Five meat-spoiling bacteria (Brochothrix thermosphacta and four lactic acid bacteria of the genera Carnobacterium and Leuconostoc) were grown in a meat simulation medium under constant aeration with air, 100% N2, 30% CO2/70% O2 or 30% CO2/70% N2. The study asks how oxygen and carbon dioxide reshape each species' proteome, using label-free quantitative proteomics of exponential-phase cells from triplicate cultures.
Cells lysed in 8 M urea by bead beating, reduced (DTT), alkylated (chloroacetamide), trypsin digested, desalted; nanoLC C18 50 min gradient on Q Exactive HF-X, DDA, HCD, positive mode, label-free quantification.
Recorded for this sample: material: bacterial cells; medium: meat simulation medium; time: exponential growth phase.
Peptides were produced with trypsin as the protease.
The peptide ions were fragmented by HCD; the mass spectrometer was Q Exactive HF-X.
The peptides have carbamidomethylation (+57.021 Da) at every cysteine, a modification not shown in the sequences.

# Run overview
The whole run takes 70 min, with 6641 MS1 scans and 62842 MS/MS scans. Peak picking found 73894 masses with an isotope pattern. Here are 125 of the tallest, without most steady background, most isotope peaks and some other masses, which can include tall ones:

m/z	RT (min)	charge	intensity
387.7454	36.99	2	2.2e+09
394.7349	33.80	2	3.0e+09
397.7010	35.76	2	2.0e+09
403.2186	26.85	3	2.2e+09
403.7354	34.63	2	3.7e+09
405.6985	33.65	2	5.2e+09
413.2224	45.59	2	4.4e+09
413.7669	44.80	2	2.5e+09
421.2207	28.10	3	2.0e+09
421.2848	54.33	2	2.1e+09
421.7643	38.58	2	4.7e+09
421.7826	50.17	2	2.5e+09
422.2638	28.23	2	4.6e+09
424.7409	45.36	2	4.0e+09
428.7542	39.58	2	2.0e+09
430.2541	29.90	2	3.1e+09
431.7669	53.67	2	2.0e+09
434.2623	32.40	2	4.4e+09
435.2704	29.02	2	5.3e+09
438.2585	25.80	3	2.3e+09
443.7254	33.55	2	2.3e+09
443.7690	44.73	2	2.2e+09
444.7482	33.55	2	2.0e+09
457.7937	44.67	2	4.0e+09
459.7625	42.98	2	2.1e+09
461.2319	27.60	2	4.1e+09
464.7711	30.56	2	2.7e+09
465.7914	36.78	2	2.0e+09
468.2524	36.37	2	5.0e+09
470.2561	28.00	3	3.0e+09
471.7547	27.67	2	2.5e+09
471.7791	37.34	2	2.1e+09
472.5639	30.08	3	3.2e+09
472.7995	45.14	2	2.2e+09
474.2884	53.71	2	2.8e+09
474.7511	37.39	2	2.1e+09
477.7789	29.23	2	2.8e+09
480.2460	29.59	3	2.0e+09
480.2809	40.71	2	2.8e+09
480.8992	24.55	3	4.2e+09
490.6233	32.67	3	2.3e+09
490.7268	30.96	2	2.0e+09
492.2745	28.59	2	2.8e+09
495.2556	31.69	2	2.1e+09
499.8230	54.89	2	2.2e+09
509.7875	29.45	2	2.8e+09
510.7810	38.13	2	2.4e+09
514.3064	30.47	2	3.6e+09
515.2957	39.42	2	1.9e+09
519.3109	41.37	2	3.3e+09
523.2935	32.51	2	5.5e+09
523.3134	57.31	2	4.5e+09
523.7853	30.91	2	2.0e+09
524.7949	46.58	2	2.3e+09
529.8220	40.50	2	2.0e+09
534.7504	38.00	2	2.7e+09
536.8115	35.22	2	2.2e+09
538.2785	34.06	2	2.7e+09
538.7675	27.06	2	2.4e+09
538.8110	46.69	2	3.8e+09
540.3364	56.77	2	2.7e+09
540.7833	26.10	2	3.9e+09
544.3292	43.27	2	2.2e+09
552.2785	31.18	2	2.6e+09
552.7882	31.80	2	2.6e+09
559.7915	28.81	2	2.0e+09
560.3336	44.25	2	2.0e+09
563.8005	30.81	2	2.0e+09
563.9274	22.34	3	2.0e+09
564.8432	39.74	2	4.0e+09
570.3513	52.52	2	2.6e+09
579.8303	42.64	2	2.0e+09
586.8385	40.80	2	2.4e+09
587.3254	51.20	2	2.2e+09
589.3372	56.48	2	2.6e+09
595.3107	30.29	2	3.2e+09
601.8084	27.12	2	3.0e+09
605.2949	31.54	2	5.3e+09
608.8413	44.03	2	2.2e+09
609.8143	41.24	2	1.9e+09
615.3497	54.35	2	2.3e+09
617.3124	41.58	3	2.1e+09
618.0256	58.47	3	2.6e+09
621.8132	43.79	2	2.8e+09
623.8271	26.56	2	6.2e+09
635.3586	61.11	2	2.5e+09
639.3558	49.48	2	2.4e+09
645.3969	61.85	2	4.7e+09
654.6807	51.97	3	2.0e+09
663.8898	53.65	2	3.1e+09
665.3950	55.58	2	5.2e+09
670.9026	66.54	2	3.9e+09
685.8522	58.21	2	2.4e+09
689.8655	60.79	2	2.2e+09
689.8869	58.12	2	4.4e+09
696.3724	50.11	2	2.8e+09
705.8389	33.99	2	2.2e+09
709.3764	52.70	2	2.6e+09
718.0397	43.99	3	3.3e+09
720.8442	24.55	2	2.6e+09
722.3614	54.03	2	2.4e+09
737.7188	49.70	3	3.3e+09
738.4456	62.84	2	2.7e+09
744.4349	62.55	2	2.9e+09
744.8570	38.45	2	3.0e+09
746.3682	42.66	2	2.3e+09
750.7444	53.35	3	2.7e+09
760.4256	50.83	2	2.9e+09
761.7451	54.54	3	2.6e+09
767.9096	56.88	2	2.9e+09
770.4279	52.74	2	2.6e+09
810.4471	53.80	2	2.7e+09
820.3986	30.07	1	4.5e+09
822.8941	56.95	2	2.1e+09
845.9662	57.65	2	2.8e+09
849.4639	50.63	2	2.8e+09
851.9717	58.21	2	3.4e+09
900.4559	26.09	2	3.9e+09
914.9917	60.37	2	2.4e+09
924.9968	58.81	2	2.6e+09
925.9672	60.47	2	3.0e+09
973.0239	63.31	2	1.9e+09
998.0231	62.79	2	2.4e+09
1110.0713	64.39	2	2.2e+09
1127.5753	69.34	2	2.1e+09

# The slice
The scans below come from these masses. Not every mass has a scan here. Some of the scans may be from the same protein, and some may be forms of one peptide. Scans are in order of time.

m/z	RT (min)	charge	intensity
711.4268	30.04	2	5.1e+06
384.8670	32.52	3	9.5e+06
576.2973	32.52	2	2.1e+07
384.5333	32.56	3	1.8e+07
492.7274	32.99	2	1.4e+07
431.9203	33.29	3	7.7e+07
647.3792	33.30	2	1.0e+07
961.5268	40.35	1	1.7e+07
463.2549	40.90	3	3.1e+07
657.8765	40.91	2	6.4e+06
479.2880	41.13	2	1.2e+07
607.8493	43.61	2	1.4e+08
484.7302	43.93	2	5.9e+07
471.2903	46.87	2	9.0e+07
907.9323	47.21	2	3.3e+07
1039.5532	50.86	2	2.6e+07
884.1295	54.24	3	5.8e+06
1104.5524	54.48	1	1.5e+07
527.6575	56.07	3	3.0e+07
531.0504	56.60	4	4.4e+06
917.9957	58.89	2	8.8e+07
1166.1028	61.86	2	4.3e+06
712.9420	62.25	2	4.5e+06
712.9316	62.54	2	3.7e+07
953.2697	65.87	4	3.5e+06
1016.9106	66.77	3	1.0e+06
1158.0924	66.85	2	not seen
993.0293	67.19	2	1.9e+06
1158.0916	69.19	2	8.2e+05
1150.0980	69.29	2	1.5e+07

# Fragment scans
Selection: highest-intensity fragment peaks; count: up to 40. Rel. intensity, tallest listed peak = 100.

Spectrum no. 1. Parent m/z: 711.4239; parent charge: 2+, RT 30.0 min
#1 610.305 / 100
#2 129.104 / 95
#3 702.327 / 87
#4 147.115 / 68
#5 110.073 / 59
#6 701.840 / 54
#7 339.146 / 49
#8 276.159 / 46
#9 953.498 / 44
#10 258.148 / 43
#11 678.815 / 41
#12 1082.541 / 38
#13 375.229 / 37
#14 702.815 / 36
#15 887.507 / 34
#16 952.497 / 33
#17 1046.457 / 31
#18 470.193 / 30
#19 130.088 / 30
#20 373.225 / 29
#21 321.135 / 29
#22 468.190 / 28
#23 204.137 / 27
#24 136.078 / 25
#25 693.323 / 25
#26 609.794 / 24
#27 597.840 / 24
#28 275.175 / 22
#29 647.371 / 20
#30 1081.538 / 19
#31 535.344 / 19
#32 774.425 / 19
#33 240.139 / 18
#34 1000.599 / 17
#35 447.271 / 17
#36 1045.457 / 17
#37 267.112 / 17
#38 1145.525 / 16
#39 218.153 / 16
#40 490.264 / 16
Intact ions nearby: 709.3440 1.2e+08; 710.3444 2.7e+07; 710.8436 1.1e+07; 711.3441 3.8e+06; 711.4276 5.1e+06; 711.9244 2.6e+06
Suggested sequence: KVGHIINVASQAGK, probability 0.99
Explained peaks: y1 +K (147.115); y2 +G (204.137); y3 +A (275.175); y5 +SQ (490.264); y8 +NVA (774.425); y9 +I (887.507); y10 +I (1000.599); y12++ +GH (597.840); y13++ +V (647.371); b5 (535.344); y1-H2O (129.104); y1-NH3 (130.088); y3-NH3 (258.148); b7-NH3++ (373.225); Imm-H (110.073)

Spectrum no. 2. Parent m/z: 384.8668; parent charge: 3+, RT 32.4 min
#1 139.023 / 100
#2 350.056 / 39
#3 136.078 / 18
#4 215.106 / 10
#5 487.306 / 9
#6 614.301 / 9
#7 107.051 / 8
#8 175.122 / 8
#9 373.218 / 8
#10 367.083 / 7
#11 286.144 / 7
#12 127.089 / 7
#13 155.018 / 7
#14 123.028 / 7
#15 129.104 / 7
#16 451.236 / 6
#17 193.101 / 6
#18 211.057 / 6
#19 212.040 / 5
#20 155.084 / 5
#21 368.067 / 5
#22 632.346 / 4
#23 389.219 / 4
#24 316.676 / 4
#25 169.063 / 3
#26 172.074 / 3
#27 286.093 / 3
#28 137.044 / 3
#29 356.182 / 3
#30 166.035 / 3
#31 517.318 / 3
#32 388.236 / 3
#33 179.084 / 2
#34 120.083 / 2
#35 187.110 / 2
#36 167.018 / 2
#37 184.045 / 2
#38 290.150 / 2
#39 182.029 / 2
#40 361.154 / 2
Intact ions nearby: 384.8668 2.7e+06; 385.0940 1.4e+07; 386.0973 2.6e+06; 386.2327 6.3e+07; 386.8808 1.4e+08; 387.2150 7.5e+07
Suggested sequence: EGGYLDKVDR picked at isotope +1, probability 0.95
Explained peaks: y1 +R (175.122); y2 +D (290.150); y3 +V (389.219); y4 +K (517.318); y5 +D (632.346); y5++ (316.676); y6++ +L (373.218); b2-H2O (169.063); Imm-Y (136.078)

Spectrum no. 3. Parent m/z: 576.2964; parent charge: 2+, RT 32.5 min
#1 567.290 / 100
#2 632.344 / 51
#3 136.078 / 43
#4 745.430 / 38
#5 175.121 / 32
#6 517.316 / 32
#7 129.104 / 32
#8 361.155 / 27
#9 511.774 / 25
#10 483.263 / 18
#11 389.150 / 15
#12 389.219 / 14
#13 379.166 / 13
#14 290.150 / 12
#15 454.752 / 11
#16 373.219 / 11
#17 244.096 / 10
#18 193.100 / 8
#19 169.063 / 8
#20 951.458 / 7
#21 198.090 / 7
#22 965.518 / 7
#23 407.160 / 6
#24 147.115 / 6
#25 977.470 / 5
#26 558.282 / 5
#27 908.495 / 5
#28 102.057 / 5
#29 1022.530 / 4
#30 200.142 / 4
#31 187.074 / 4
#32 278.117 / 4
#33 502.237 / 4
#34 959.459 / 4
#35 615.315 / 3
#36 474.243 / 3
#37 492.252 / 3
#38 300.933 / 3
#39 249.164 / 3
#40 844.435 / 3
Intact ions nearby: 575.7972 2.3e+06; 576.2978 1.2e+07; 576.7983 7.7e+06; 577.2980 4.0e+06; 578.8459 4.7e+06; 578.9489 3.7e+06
Suggested sequence: EGGYLDKVDR, probability 0.99
Explained peaks: y1 +R (175.121); y2 +D (290.150); y3 +V (389.219); y4 +K (517.316); y5 +D (632.344); y6 +L (745.430); y6++ (373.219); y7 +Y (908.495); y7++ (454.752); y8 +G (965.518); y8++ (483.263); y9++ +G (511.774); b2 +EG (187.074); b3 +G (244.096); b4 +Y (407.160); b9 (977.470); y5-NH3 (615.315); b2-H2O (169.063); b4-H2O (389.150); b5-H2O (502.237); b8-H2O (844.435); b9-H2O (959.459); a1 (102.057); a4 (379.166); p-H2O++ (567.290); internal GGY (278.117); Imm-Y (136.078)

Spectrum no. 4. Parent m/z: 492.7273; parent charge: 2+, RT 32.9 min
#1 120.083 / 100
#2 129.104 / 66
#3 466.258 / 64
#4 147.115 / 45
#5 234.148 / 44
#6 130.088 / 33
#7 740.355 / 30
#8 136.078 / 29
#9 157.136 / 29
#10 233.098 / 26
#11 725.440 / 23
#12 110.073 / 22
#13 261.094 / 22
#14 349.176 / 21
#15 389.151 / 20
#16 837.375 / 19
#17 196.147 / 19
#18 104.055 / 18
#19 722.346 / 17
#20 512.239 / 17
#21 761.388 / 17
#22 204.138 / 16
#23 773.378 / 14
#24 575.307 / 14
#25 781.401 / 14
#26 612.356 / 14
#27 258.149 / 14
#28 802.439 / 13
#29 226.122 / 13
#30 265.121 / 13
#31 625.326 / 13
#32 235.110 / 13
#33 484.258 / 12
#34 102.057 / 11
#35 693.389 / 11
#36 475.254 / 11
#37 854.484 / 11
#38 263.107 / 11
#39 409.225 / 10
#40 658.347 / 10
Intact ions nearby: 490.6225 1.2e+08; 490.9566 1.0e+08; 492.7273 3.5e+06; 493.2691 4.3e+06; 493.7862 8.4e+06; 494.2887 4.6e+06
Suggested sequence: FDM(ox)DLAEK, probability 0.99
Explained peaks: y1 +K (147.115); y5 (575.307); y6 +M(ox) (722.346); y7 +D (837.375); b2 +FD (263.107); y1-H2O (129.104); y1-NH3 (130.088); y2-H2O (258.149); y6-CH4SO (658.347); y7-CH4SO (773.378); a2 (235.110); Imm-E (102.057); Imm-M (104.055); Imm-F (120.083)

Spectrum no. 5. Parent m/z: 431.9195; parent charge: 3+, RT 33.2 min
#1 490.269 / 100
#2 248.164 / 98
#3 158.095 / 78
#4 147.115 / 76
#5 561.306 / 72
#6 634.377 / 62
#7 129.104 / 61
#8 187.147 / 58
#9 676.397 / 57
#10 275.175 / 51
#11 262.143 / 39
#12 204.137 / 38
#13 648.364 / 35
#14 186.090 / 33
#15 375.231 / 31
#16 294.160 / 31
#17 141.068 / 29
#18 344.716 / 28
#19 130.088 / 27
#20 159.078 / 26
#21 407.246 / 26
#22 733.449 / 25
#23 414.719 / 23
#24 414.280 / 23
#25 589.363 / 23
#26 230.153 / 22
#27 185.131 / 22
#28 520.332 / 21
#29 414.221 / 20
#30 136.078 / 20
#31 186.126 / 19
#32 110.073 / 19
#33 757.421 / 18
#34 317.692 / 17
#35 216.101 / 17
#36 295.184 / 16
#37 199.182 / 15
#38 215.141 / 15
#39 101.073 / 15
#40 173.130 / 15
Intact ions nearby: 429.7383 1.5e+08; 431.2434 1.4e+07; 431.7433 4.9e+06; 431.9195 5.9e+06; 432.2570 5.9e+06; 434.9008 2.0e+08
Against scan 1, this peptide measures about 128.10 Da lighter. The peaks in common include scan 1's y1, y2, y3 and y5. Moved by the same mass: scan 1's b5 to 407.246 (b4 here).
Suggested sequence: VGHIINVASQAGK, probability 0.99
Explained peaks: y1 +K (147.115); y2 +G (204.137); y3 +A (275.175); y5 +SQ (490.269); y6 +A (561.306); b3 +VGH (294.160); b4 +I (407.246); b5 +I (520.332); b6 +N (634.377); b6++ (317.692); b7 +V (733.449); y1-NH3 (130.088); y2-H2O (186.126); a2 (129.104); internal AS-H2O (141.068); internal AS (159.078); internal SQ (216.101); Imm-Q (101.073); Imm-H (110.073)

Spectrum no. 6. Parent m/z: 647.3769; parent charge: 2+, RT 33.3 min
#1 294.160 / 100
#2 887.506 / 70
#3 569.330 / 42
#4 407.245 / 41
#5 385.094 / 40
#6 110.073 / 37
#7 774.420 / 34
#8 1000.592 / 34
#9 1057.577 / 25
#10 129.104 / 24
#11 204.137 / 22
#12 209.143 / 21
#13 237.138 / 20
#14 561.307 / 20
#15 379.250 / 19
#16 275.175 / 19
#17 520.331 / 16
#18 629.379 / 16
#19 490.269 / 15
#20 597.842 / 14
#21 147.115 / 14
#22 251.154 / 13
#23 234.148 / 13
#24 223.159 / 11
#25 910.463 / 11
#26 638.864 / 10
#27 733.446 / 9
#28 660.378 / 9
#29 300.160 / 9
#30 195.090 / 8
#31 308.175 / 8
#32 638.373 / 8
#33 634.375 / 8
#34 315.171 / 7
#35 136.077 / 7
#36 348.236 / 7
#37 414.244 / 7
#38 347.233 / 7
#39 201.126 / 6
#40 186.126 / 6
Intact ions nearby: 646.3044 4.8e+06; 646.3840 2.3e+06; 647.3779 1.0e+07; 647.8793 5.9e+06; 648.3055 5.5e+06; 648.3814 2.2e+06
The same neutral mass as scan 5, in a different charge state and at about the same time. Shared peaks include that scan's b5, b6, b7, y1, y2, y3, y5 and y6.
Suggested sequence: VGHIINVASQAGK, probability 0.99
Explained peaks: y1 +K (147.115); y2 +G (204.137); y3 +A (275.175); y5 +SQ (490.269); y6 +A (561.307); y7 +V (660.378); y8 +N (774.420); y9 +I (887.506); y10 +I (1000.592); y11++ +H (569.330); y12++ +G (597.842); b3 +VGH (294.160); b4 +I (407.245); b5 +I (520.331); b6 +N (634.375); b7 +V (733.446); y2-H2O (186.126); a2 (129.104); a4 (379.250); p-H2O++ (638.373); p-NH3++ (638.864); internal GH (195.090); internal HI-CO (223.159); internal HI (251.154); internal GHI (308.175); Imm-H (110.073)

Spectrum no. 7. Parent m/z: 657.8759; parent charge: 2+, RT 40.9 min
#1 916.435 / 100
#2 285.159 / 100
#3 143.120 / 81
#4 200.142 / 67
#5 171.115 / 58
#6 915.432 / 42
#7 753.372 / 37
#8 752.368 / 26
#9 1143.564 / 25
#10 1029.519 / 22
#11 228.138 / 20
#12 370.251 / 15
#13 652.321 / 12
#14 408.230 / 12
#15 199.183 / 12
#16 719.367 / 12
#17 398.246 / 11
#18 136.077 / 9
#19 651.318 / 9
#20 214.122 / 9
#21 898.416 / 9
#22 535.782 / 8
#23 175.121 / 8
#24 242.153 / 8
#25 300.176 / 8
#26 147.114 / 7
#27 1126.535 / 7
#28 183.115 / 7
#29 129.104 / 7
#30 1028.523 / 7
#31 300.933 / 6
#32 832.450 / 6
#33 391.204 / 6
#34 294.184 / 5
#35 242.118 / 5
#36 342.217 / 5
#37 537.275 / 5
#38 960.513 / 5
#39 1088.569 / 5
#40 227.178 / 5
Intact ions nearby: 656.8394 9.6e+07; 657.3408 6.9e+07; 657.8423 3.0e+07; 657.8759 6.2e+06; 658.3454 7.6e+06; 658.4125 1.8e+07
Suggested sequence: IIQQLGIEGSEK, probability 0.90
Explained peaks: y1 +K (147.114); y7 (719.367); y8 +L (832.450); y9 +Q (960.513); y10 +Q (1088.569); b2 +II (227.178); y1-H2O (129.104); y10-H2O++ (535.782); a2 (199.183)

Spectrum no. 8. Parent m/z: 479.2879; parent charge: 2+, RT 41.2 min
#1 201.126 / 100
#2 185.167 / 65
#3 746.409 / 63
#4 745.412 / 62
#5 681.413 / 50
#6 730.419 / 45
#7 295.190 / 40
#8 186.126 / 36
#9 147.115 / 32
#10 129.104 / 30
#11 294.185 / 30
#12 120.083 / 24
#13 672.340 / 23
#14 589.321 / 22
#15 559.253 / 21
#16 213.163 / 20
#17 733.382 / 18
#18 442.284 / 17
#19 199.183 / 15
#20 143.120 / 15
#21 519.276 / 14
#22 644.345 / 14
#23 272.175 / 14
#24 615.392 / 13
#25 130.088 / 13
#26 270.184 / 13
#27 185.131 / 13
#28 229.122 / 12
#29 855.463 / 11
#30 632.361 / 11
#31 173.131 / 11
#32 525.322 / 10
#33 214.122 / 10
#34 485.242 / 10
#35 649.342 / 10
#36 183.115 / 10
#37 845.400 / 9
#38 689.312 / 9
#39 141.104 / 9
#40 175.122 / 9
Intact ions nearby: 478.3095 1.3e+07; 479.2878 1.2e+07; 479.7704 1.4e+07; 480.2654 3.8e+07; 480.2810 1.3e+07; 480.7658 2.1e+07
Suggested sequence: IVGVM(ox)GIPR, probability 0.99
Explained peaks: y1 +R (175.122); y2 +P (272.175); y4 +GI (442.284); y5 +M(ox) (589.321); y7 +GV (745.412); b2 +IV (213.163); b3 +G (270.184); y5-CH4SO (525.322); y7-CH4SO (681.413); a2 (185.167)

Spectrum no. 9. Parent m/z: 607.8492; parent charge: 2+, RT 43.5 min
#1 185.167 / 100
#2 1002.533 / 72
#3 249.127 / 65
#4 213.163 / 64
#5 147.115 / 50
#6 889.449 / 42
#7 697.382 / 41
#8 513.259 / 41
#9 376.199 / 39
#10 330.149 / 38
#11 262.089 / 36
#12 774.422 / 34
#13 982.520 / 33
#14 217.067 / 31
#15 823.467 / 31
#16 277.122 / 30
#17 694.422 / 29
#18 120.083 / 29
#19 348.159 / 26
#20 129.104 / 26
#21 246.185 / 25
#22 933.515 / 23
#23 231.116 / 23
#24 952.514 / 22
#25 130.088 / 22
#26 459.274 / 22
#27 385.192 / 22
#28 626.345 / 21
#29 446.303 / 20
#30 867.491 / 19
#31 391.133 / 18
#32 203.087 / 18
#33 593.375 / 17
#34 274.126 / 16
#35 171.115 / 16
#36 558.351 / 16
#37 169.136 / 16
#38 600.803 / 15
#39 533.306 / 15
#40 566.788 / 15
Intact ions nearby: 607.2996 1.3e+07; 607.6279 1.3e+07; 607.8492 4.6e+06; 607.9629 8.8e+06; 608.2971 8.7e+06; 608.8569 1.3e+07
Suggested sequence: LVLDSEVVANR, probability 0.90
Explained peaks: y4 (459.274); y7 +SEV (774.422); y8 +D (889.449); y9 +L (1002.533); b2 +LV (213.163); a2 (185.167)
Looks chimeric with: EFAM(ox)AAAMNGIALHGGSR, charge 3, m/z 607.30; its peaks: b2 (277.122); b3 (348.159); y4 (376.199); y5 (513.259); y6 (626.345); y7 (697.382); y9 (867.491)

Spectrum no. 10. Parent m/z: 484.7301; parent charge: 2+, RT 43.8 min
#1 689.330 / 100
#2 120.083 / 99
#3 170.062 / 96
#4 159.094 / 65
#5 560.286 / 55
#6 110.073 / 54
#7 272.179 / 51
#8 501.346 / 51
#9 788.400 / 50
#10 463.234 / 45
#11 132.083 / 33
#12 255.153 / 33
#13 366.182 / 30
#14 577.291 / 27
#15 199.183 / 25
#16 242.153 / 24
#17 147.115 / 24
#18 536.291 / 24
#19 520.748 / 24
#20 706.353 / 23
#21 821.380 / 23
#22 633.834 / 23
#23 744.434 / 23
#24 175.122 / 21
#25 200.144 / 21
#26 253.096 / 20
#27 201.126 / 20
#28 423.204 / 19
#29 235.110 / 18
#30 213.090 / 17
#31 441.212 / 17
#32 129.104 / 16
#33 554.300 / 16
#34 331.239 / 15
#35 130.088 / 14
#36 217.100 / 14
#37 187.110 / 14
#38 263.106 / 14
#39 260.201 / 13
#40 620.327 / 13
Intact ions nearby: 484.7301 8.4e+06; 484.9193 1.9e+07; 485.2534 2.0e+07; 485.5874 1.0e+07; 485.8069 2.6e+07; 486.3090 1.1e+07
Against scan 4, the neutral mass is about 15.99 Da lighter. The peaks in common include that scan's b2 and y1. Moved by the same mass: that scan's y6 to 706.353, y7 to 821.380.
Suggested sequence: FDMDLAEK, probability 0.85
Explained peaks: y1 +K (147.115); y6 (706.353); y7 +D (821.380); b2 +FD (263.106); y1-NH3 (130.088); y6-NH3 (689.330); a2 (235.110); Imm-F (120.083)

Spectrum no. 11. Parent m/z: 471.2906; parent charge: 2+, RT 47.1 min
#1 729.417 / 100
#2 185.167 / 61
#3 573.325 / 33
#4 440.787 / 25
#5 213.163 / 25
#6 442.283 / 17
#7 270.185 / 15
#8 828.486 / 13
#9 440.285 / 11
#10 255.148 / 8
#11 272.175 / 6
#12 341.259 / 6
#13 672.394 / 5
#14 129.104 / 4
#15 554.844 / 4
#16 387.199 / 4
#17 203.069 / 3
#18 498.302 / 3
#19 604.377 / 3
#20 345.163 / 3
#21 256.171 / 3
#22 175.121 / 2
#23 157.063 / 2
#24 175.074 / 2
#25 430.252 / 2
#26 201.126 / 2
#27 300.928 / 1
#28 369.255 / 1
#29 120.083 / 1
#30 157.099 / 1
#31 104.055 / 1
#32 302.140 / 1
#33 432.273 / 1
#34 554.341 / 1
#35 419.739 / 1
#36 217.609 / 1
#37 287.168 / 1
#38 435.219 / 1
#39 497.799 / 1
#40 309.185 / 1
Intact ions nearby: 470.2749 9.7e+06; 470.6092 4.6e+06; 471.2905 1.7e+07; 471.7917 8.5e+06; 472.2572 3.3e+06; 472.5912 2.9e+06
Relative to scan 8, this peptide measures about 15.99 Da lighter. Recurring here: that scan's b2, b3, y1, y2 and y4. Moved by the same mass: that scan's y5 to 573.325, y7 to 729.417.
Suggested sequence: IVGVMGIPR, probability 0.99
Explained peaks: y1 +R (175.121); y2 +P (272.175); y4 +GI (442.283); y5 +M (573.325); y5++ (287.168); y6 +V (672.394); y7 +G (729.417); y8 +V (828.486); b2 +IV (213.163); b3 +G (270.185); b4 +V (369.255); y2-NH3 (255.148); a2 (185.167); a4 (341.259); internal VG-CO (129.104); internal VG (157.099); internal VGV (256.171); internal GVMG (345.163); Imm-M (104.055)

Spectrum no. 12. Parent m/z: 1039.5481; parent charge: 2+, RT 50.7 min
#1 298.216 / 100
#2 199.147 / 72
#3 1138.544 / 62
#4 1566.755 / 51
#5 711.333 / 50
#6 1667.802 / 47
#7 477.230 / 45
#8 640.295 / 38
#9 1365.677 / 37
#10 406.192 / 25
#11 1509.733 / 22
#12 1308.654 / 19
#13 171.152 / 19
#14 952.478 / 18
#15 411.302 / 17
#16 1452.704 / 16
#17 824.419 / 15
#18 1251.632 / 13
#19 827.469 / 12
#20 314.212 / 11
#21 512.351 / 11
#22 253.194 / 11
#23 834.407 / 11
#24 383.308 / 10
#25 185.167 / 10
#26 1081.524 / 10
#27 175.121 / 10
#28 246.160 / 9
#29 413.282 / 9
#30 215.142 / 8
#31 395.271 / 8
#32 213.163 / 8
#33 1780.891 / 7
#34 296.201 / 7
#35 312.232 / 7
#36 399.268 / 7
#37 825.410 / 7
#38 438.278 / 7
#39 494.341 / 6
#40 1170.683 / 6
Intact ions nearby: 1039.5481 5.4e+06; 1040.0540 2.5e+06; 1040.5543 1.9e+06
Suggested sequence: VVVITGGSGGLGEQIAYACAR, probability 0.90
Explained peaks: y1 +R (175.121); y2 +A (246.160); y3 +C (406.192); y4 +A (477.230); y5 +Y (640.295); y6 +A (711.333); y7 +I (824.419); y8 +Q (952.478); y9 +E (1081.524); y10 +G (1138.544); y11 +L (1251.632); y12 +G (1308.654); y13 +G (1365.677); y14 +S (1452.704); y15 +G (1509.733); y16 +G (1566.755); y17 +T (1667.802); y17++ (834.407); y18 +I (1780.891); b2 +VV (199.147); b3 +V (298.216); b4 +I (411.302); b5 +T (512.351); b10 (827.469); b5-H2O (494.341); a2 (171.152); a4 (383.308); internal VI-CO (185.167); internal VI (213.163); internal IT (215.142); internal VIT-H2O (296.201); internal VVI (312.232); internal VIT (314.212); internal VVIT (413.282)

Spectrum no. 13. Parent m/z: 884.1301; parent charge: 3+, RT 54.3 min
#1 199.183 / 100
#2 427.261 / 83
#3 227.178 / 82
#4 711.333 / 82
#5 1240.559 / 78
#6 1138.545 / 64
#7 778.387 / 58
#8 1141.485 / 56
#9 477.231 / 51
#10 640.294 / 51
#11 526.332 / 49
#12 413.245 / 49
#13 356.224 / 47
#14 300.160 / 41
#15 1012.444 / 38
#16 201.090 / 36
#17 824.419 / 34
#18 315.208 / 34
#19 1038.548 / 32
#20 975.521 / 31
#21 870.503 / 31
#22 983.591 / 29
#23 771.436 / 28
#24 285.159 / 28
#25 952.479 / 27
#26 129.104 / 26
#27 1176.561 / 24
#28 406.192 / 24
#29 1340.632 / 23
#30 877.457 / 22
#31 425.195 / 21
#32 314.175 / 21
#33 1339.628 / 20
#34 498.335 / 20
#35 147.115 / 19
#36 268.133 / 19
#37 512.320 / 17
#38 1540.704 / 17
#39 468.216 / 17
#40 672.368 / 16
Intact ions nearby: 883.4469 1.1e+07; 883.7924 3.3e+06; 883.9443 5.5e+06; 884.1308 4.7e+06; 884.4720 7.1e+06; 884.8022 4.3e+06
Compared with scan 12, this peptide measures about 572.29 Da heavier. Shared peaks include scan 12's y3, y4, y5, y6, y7, y8 and y10. Shifted by that mass: that scan's b2 to 771.436 (b7 here), b3 to 870.503 (b8 here), b4 to 983.591 (b9 here).
Suggested sequence: DLTDKVVVITGGSGGLGEQIAYACAR, probability 0.90
Explained peaks: y3 +CAR (406.192); y4 +A (477.231); y5 +Y (640.294); y6 +A (711.333); y7 +I (824.419); y8 +Q (952.479); y10 +GE (1138.545); b6 (672.368); b7 +V (771.436); b8 +V (870.503); b9 +I (983.591); internal GGLG (285.159); internal LGE (300.160)
Looks chimeric with: LIEAVVETDEELM(ox)MK, charge 2, m/z 883.45; its peaks: y1 (147.115); b2 (227.178); b3 (356.224); y3 (425.195); b4 (427.261); b5 (526.332); y8 (1012.444); y9 (1141.485); y10 (1240.559); y11 (1339.628)

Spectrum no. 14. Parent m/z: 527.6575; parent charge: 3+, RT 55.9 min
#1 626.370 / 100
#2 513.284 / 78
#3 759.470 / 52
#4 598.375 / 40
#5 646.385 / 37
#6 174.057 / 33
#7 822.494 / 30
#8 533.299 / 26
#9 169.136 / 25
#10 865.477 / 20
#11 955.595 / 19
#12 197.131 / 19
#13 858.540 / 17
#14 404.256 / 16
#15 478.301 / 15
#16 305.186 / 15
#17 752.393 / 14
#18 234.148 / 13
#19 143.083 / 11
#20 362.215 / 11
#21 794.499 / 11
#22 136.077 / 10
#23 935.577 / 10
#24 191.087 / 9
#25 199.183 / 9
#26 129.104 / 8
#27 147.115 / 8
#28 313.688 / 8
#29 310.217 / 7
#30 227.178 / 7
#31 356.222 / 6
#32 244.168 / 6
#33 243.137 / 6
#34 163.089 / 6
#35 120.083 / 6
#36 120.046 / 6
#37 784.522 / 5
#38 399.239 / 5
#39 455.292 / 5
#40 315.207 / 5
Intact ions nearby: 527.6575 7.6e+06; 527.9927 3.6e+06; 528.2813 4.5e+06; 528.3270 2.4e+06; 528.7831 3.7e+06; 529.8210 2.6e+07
Suggested sequence: RELNLPVLLEVASK, probability 0.99
Explained peaks: y1 +K (147.115); y2 +S (234.148); y3 +A (305.186); y4 +V (404.256); y5 +E (533.299); y6 +L (646.385); y7 +L (759.470); y8 +V (858.540); y9 +P (955.595); y9++ (478.301); b3 +REL (399.239); b4 +N (513.284); b5 +L (626.370); b5++ (313.688); b6++ +P (362.215); b7 +V (822.494); b8 +L (935.577); y1-H2O (129.104); a5 (598.375); a7 (794.499); internal PV-CO (169.136); internal PV (197.131); internal LL-CO (199.183); internal LL (227.178); internal EL (243.137); internal LPV (310.217); internal LLE (356.222); internal VLLE (455.292)

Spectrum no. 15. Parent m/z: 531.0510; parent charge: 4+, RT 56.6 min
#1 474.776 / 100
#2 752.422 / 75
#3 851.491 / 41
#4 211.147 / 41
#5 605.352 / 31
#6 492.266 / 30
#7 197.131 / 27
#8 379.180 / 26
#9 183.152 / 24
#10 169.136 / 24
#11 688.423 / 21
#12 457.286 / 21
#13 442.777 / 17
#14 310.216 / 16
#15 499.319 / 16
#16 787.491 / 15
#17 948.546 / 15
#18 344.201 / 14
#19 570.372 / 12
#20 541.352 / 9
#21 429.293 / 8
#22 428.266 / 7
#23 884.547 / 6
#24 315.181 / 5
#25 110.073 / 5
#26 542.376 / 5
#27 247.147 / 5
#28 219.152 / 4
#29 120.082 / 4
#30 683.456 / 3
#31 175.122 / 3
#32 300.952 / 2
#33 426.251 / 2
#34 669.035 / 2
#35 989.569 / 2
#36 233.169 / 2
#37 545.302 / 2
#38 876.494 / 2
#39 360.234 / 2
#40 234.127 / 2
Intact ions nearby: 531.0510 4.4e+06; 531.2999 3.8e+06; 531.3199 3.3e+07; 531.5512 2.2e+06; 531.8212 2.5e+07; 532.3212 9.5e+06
Suggested sequence: VQFIHAADLHLDSPFIGLK, probability 0.60
Explained peaks: y8 (876.494); y9 +L (989.569); y15+++ (545.302); Imm-H (110.073); Imm-F (120.082)

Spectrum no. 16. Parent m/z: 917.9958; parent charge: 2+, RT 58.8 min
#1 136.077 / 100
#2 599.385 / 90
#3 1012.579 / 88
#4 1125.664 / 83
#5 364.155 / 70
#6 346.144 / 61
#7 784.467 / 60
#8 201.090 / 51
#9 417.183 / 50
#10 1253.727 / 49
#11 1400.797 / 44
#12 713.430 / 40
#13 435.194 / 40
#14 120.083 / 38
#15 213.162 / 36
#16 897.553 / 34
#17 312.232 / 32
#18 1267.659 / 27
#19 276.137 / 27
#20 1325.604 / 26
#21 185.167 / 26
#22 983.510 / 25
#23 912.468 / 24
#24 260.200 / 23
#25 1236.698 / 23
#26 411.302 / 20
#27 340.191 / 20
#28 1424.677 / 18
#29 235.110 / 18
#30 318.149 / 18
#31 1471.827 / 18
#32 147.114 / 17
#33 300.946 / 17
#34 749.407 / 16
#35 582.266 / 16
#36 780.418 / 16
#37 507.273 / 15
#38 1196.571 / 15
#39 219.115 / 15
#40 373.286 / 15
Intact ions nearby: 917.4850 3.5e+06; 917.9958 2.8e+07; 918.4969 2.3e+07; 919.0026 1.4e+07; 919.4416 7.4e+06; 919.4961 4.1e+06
Suggested sequence: EAYAFQLDIANPEIIK, probability 0.99
Explained peaks: y1 +K (147.114); y2 +I (260.200); y3 +I (373.286); y5 +PE (599.385); y6 +N (713.430); y7 +A (784.467); y8 +I (897.553); y9 +D (1012.579); y10 +L (1125.664); y11 +Q (1253.727); y12 +F (1400.797); y13 +A (1471.827); b2 +EA (201.090); b3 +Y (364.155); b4 +A (435.194); b5 +F (582.266); y11-NH3 (1236.698); b3-H2O (346.144); b4-H2O (417.183); internal AF (219.115); internal AY (235.110); internal FQ (276.137); internal PEI (340.191); Imm-F (120.083); Imm-Y (136.077)
Looks chimeric with: VLVVVESDNDFATLSAR, charge 2, m/z 917.99; its peaks: b2 (213.162); b3 (312.232); b4 (411.302); y11 (1196.571); y13 (1424.677)

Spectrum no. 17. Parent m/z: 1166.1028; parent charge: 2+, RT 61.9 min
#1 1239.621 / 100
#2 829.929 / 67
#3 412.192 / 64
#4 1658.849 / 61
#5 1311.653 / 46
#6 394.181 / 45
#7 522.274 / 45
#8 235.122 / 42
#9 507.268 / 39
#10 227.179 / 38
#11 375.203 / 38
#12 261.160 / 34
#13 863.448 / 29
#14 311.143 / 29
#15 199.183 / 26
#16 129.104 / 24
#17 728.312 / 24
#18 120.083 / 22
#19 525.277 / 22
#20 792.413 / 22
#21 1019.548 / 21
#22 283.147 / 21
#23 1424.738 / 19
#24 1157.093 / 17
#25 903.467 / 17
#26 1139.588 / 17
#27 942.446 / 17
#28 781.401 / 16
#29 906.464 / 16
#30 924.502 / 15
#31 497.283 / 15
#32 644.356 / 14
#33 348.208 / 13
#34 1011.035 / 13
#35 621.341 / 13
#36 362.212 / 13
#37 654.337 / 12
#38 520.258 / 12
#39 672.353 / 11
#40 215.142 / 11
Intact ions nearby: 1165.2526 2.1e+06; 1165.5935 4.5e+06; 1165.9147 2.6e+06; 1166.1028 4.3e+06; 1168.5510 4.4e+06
Suggested sequence: FYTLFPHIGDYIAGNVFNNK picked at isotope +1, probability 0.99
Explained peaks: y2 +NK (261.160); y3 +N (375.203); y4 +F (522.274); y5 +V (621.341); y7 +GN (792.413); y8 +A (863.448); y12 (1311.653); y13 +I (1424.738); y14++ +H (781.401); y15 +P (1658.849); y15++ (829.929); y16++ +F (903.467); b2 +FY (311.143); b3 +T (412.192); b4 +L (525.277); b5 +F (672.353); b7 +PH (906.464); b8 +I (1019.548); y1-H2O (129.104); b3-H2O (394.181); b4-H2O (507.268); b5-H2O (654.337); a2 (283.147); a4 (497.283); a5 (644.356); p-NH3++ (1157.093); internal TL (215.142); internal PH (235.122); internal PHI (348.208); internal TLF (362.212); internal PHIGD (520.258); Imm-F (120.083)

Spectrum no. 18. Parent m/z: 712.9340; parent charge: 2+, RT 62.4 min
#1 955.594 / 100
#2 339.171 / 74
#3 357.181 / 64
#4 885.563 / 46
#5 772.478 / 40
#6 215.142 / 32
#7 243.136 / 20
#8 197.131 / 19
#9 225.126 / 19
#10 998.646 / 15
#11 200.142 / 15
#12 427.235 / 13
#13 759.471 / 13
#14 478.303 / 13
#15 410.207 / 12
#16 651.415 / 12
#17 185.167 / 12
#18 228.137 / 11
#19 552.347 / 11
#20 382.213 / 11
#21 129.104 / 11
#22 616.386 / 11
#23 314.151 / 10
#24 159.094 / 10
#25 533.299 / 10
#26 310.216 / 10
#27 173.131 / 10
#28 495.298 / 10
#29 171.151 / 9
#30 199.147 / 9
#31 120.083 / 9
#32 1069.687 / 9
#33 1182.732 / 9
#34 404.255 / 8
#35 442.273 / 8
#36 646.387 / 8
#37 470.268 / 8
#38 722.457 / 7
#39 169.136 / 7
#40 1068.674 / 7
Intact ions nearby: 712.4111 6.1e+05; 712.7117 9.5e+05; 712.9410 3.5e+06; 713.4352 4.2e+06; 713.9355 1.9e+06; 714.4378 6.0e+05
Against scan 14, this peptide measures about 156.10 Da lighter. Recurring here: scan 14's y4, y5, y6, y7, y9 and y9++. Shifted by that mass: scan 14's b3 to 243.136 (b2 here), b4 to 357.181 (b3 here), b5 to 470.268 (b4 here).
Suggested sequence: ELNLPVLLEVASK, probability 0.99
Explained peaks: y4 (404.255); y5 +E (533.299); y6 +L (646.387); y7 +L (759.471); y9 +PV (955.594); y9++ (478.303); y10 +L (1068.674); y11 +N (1182.732); b2 +EL (243.136); b3 +N (357.181); b4 +L (470.268); y1-H2O (129.104); b2-H2O (225.126); b3-H2O (339.171); a2 (215.142); a4 (442.273); internal PV-CO (169.136); internal PV (197.131); internal LN-CO (200.142); internal LN (228.137); internal LPV (310.216); internal PVLLE (552.347); internal PVLLEV (651.415)
Looks chimeric with: LGANAILGVSIAVAR, charge 2, m/z 712.94; its peaks: b5 (427.235); y6 (616.386); y8 (772.478); y9 (885.563); y10 (998.646); y11 (1069.687)

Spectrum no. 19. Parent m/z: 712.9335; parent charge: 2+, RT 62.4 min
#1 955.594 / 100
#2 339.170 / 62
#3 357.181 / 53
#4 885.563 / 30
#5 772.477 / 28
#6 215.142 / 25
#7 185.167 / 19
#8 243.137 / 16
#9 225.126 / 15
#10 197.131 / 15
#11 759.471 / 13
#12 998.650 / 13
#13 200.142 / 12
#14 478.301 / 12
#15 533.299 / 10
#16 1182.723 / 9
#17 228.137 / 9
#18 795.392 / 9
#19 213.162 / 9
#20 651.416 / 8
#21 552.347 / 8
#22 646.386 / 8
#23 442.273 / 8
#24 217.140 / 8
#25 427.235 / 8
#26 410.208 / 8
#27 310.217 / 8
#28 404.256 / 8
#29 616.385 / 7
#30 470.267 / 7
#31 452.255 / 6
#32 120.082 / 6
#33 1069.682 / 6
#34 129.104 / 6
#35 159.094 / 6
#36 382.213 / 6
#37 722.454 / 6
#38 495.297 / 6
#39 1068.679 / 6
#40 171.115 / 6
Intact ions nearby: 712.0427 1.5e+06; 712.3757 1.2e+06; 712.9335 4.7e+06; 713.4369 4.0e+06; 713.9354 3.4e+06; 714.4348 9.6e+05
The same precursor as scan 18 and at about the same time. Shared peaks include scan 18's y4, y5, y6, y7, y9, y9++, y10 and y11.
Suggested sequence: ELNLPVLLEVASK, probability 0.99
Explained peaks: y4 (404.256); y5 +E (533.299); y6 +L (646.386); y7 +L (759.471); y9 +PV (955.594); y9++ (478.301); y10 +L (1068.679); y11 +N (1182.723); b2 +EL (243.137); b3 +N (357.181); b4 +L (470.267); y1-H2O (129.104); b2-H2O (225.126); b3-H2O (339.170); b4-H2O (452.255); a2 (215.142); a4 (442.273); internal VL-CO (185.167); internal PV (197.131); internal LN-CO (200.142); internal VL (213.162); internal LN (228.137); internal LPV (310.217); internal PVLLE (552.347); internal PVLLEV (651.416)
Looks chimeric with: LGANAILGVSIAVAR, charge 2, m/z 712.94; its peaks: b2 (171.115); b5 (427.235); y6 (616.385); y8 (772.477); y9 (885.563); y10 (998.650); y11 (1069.682)

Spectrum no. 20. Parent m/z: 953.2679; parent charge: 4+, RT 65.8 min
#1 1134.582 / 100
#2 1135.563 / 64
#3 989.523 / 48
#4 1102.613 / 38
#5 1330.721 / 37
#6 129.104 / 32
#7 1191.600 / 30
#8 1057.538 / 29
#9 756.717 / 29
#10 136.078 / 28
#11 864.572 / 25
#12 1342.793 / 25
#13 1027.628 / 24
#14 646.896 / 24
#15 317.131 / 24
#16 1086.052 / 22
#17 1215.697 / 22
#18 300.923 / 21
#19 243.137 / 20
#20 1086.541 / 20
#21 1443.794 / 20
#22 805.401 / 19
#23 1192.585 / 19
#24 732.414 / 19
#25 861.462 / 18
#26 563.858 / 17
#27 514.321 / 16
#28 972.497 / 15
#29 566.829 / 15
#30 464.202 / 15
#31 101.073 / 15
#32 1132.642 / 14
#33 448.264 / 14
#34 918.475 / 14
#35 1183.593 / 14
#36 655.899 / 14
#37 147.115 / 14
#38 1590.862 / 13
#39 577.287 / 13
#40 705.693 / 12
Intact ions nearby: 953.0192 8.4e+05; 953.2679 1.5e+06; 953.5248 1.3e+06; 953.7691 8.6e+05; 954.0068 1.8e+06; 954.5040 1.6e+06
Suggested sequence: LELKPLGIYVTTVNPGPIATNFFDIADKEGGYLDK picked at isotope +1, probability 0.85
Explained peaks: y1 +K (147.115); y19++ (1057.538); y20++ +G (1086.052); y21++ +P (1134.582); y21+++ (756.717); y22++ +N (1191.600); b2 +LE (243.137); b8 (864.572); b9 +Y (1027.628); b9++ (514.321); b10++ +V (563.858); y1-H2O (129.104); b12-H2O++ (655.899); Imm-Y (136.078)

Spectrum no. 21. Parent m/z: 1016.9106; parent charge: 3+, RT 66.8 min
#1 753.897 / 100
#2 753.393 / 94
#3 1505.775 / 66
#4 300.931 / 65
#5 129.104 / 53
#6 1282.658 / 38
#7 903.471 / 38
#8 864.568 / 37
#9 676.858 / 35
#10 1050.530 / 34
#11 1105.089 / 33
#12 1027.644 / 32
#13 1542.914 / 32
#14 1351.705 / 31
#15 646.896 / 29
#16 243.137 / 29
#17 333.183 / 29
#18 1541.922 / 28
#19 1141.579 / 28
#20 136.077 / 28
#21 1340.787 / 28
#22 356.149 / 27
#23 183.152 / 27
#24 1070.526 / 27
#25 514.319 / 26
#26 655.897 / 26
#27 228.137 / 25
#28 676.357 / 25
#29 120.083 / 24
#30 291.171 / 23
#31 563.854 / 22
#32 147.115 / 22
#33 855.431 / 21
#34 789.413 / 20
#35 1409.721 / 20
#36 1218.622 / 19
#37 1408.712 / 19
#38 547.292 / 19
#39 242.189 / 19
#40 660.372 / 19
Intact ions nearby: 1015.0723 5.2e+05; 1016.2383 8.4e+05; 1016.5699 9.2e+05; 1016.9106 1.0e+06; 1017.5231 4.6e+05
Suggested sequence: LELKPLGIYVTTVNPGPIATNFFDIADK picked at isotope +2, probability 0.85
Explained peaks: y1 +K (147.115); y3 +AD (333.183); y7 (855.431); y9 +TN (1070.526); y10 +A (1141.579); y12 +PI (1351.705); y12++ (676.357); y13 +G (1408.712); y14 +P (1505.775); y14++ (753.393); b2 +LE (243.137); b8 (864.568); b9 +Y (1027.644); b9++ (514.319); b10++ +V (563.854); b14 (1541.922); y1-H2O (129.104); b12-H2O++ (655.897); internal LK (242.189); Imm-F (120.083); Imm-Y (136.077); y12++ 13C (676.858); y14++ 13C (753.897); y13 13C (1409.721); b14 13C (1542.914)

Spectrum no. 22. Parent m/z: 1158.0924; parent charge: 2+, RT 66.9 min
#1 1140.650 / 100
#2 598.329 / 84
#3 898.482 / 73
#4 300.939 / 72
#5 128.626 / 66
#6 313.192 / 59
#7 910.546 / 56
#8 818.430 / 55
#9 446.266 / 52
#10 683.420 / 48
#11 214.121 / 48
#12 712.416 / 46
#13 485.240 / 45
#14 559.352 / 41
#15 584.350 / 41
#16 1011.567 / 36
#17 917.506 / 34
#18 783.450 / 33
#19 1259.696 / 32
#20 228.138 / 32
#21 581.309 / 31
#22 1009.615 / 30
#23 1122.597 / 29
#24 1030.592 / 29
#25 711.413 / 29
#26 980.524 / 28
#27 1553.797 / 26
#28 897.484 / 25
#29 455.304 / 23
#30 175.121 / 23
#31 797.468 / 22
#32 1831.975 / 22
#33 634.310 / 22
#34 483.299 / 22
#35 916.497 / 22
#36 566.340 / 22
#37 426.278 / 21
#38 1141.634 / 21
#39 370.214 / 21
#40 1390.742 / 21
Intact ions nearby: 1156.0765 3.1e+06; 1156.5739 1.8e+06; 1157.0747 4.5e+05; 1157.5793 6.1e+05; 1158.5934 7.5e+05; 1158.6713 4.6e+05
Suggested sequence: VNVLGMM(ox)YMTQLVALQMAER picked at isotope +1, probability 0.70 or VNVLGM(ox)MYMTQLVALQMAER picked at isotope +1, probability 0.25
Same sequence; the site is what is uncertain.
Explained peaks, taking the likeliest candidate: y1 +R (175.121); y5 (634.310); y7 +AL (818.430); y8 +V (917.506); y9 +L (1030.592); y11 +TQ (1259.696); y12 +M (1390.742); y13 +Y (1553.797); b2 +VN (214.121); b3 +V (313.192); b4 +L (426.278); b5 +G (483.299); a5 (455.304)

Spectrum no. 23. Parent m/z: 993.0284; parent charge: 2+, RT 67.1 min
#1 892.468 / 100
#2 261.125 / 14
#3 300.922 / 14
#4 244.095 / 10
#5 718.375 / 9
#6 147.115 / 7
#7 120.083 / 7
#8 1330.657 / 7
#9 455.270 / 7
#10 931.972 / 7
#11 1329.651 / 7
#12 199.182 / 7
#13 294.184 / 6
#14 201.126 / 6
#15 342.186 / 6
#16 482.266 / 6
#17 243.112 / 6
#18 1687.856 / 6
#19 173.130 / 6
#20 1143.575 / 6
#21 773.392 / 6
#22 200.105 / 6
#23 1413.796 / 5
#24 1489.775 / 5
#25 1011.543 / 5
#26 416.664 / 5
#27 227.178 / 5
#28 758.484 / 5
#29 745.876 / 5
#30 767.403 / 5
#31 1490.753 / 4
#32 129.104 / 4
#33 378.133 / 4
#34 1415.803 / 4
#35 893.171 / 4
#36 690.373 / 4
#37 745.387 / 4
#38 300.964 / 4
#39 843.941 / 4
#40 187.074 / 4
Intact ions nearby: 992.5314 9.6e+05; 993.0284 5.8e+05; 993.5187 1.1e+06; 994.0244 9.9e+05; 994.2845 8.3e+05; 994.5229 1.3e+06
Suggested sequence: SLPPFLWEQIYQSTFK picked at isotope +1, probability 0.99
Explained peaks: y1 +K (147.115); y2 +F (294.184); y4 +ST (482.266); y6 +YQ (773.392); y9 +EQI (1143.575); y10 +W (1329.651); y13++ +PFL (843.941); y14++ +P (892.468); b2 +SL (201.126); y1-H2O (129.104); a2 (173.130); internal PPF (342.186); internal LPPF (455.270); Imm-F (120.083); y10 13C (1330.657)

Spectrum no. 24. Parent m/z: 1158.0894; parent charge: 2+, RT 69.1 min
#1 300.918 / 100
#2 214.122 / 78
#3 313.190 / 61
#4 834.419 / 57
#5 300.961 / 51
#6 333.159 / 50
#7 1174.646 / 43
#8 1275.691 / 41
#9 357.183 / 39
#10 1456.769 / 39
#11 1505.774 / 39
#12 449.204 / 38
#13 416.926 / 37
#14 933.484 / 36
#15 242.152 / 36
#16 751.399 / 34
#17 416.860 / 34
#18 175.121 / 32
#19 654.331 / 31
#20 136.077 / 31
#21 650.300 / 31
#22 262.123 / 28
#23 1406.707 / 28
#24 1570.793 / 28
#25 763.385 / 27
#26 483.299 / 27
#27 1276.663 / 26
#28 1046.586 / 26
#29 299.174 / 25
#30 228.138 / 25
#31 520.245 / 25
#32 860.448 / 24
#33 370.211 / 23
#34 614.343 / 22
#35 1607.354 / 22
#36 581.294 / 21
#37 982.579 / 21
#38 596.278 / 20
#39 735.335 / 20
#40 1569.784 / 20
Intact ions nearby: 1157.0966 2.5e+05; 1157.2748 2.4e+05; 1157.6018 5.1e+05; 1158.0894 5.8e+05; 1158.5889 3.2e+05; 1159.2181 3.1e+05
Suggested sequence: VNVLGMMYMTQLVALQM(ox)AER picked at isotope +1, probability 0.99
Explained peaks: y1 +R (175.121); y5 (650.300); y6 +L (763.385); y7 +A (834.419); y8 +V (933.484); y9 +L (1046.586); y10 +Q (1174.646); y11 +T (1275.691); y12 +M (1406.707); y13 +Y (1569.784); b2 +VN (214.122); b3 +V (313.190); b5 +LG (483.299); b6 +M (614.343); y9-CH4SO (982.579); internal QL (242.152); Imm-Y (136.077); y13 13C (1570.793)

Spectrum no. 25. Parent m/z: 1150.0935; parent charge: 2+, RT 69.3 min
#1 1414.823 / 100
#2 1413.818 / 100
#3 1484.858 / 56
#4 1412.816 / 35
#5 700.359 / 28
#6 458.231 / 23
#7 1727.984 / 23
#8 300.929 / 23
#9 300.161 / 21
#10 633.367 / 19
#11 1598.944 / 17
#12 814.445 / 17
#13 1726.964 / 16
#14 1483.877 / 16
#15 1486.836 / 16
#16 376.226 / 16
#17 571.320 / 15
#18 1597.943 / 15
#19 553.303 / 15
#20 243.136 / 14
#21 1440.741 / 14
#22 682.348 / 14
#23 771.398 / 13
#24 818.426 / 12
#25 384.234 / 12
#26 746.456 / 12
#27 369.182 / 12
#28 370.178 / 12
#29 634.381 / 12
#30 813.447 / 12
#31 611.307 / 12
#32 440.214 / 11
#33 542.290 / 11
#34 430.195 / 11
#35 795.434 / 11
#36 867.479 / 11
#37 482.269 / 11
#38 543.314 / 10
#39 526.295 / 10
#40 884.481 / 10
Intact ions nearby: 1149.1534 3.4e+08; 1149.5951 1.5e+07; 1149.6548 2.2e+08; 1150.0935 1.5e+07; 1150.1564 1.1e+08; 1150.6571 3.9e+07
Suggested sequence: VNVLGMMYMTQLVALQMAER picked at isotope +1, probability 0.50 or ELKNM(ox)SNAMGLGNKGLSDIYK, probability 0.10
The evidence is split between these peptides.
Explained peaks, taking the likeliest candidate: y7 (818.426)

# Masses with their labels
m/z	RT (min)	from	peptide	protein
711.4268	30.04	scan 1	KVGHIINVASQAGK	SDR family oxidoreductase (A0AAW9K353)
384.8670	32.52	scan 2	EGGYLDKVDR picked at isotope +1	SDR family oxidoreductase (A0AAW9K353)
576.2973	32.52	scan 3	EGGYLDKVDR	SDR family oxidoreductase (A0AAW9K353)
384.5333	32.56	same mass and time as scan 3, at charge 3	EGGYLDKVDR	SDR family oxidoreductase (A0AAW9K353)
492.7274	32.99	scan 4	FDM(ox)DLAEK	SDR family oxidoreductase (A0AAW9K353)
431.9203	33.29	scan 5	VGHIINVASQAGK	SDR family oxidoreductase (A0AAW9K353)
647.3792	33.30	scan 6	VGHIINVASQAGK	SDR family oxidoreductase (A0AAW9K353)
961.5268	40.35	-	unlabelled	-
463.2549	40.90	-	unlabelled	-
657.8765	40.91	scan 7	IIQQLGIEGSEK	DNA repair exonuclease (A0AAW9KAC1)
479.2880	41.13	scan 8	IVGVM(ox)GIPR	SDR family oxidoreductase (A0AAW9K353)
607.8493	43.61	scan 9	LVLDSEVVANR	SDR family oxidoreductase (A0AAW9K353)
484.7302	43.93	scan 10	FDMDLAEK	SDR family oxidoreductase (A0AAW9K353)
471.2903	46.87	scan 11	IVGVMGIPR	SDR family oxidoreductase (A0AAW9K353)
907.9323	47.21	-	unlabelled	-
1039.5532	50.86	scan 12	VVVITGGSGGLGEQIAYACAR	SDR family oxidoreductase (A0AAW9K353)
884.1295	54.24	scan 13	DLTDKVVVITGGSGGLGEQIAYACAR	SDR family oxidoreductase (A0AAW9K353)
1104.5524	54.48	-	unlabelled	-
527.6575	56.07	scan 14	RELNLPVLLEVASK	SDR family oxidoreductase (A0AAW9K353)
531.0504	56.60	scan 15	VQFIHAADLHLDSPFIGLK (uncertain)	DNA repair exonuclease (A0AAW9KAC1), if the peptide is right
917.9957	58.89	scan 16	EAYAFQLDIANPEIIK	SDR family oxidoreductase (A0AAW9K353)
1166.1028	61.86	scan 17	FYTLFPHIGDYIAGNVFNNK picked at isotope +1	SDR family oxidoreductase (A0AAW9K353)
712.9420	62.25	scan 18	ELNLPVLLEVASK	SDR family oxidoreductase (A0AAW9K353)
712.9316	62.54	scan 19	ELNLPVLLEVASK	SDR family oxidoreductase (A0AAW9K353)
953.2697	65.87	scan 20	LELKPLGIYVTTVNPGPIATNFFDIADKEGGYLDK picked at isotope +1	SDR family oxidoreductase (A0AAW9K353)
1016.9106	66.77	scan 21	LELKPLGIYVTTVNPGPIATNFFDIADK picked at isotope +2	SDR family oxidoreductase (A0AAW9K353)
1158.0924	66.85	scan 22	VNVLGMM(ox)YMTQLVALQMAER picked at isotope +1 (site uncertain)	SDR family oxidoreductase (A0AAW9K353)
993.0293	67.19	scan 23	SLPPFLWEQIYQSTFK picked at isotope +1	DNA repair exonuclease (A0AAW9KAC1)
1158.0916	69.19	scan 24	VNVLGMMYMTQLVALQM(ox)AER picked at isotope +1	SDR family oxidoreductase (A0AAW9K353)
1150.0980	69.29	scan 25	VNVLGMMYMTQLVALQMAER picked at isotope +1 (only a guess)	SDR family oxidoreductase (A0AAW9K353), if the peptide is right

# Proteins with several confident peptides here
- Scans 1, 2, 3, 4, 5, 6, 8, 9, 10, 11, 12, 13, 14, 16, 17, 18, 19, 20, 21, 22 and 24: 15 peptides of SDR family oxidoreductase (RAK27_05815, A0AAW9K353). These scans cover residues 7-32, 61-76, 107-114, 118-151 and 176-267 of its 267 residues. Scan 25 may belong here too.
- Scans 7 and 23: 2 peptides of DNA repair exonuclease (RAK27_15580, A0AAW9KAC1). These scans cover residues 21-36 and 399-410 of its 413 residues. Scan 15 may belong here too.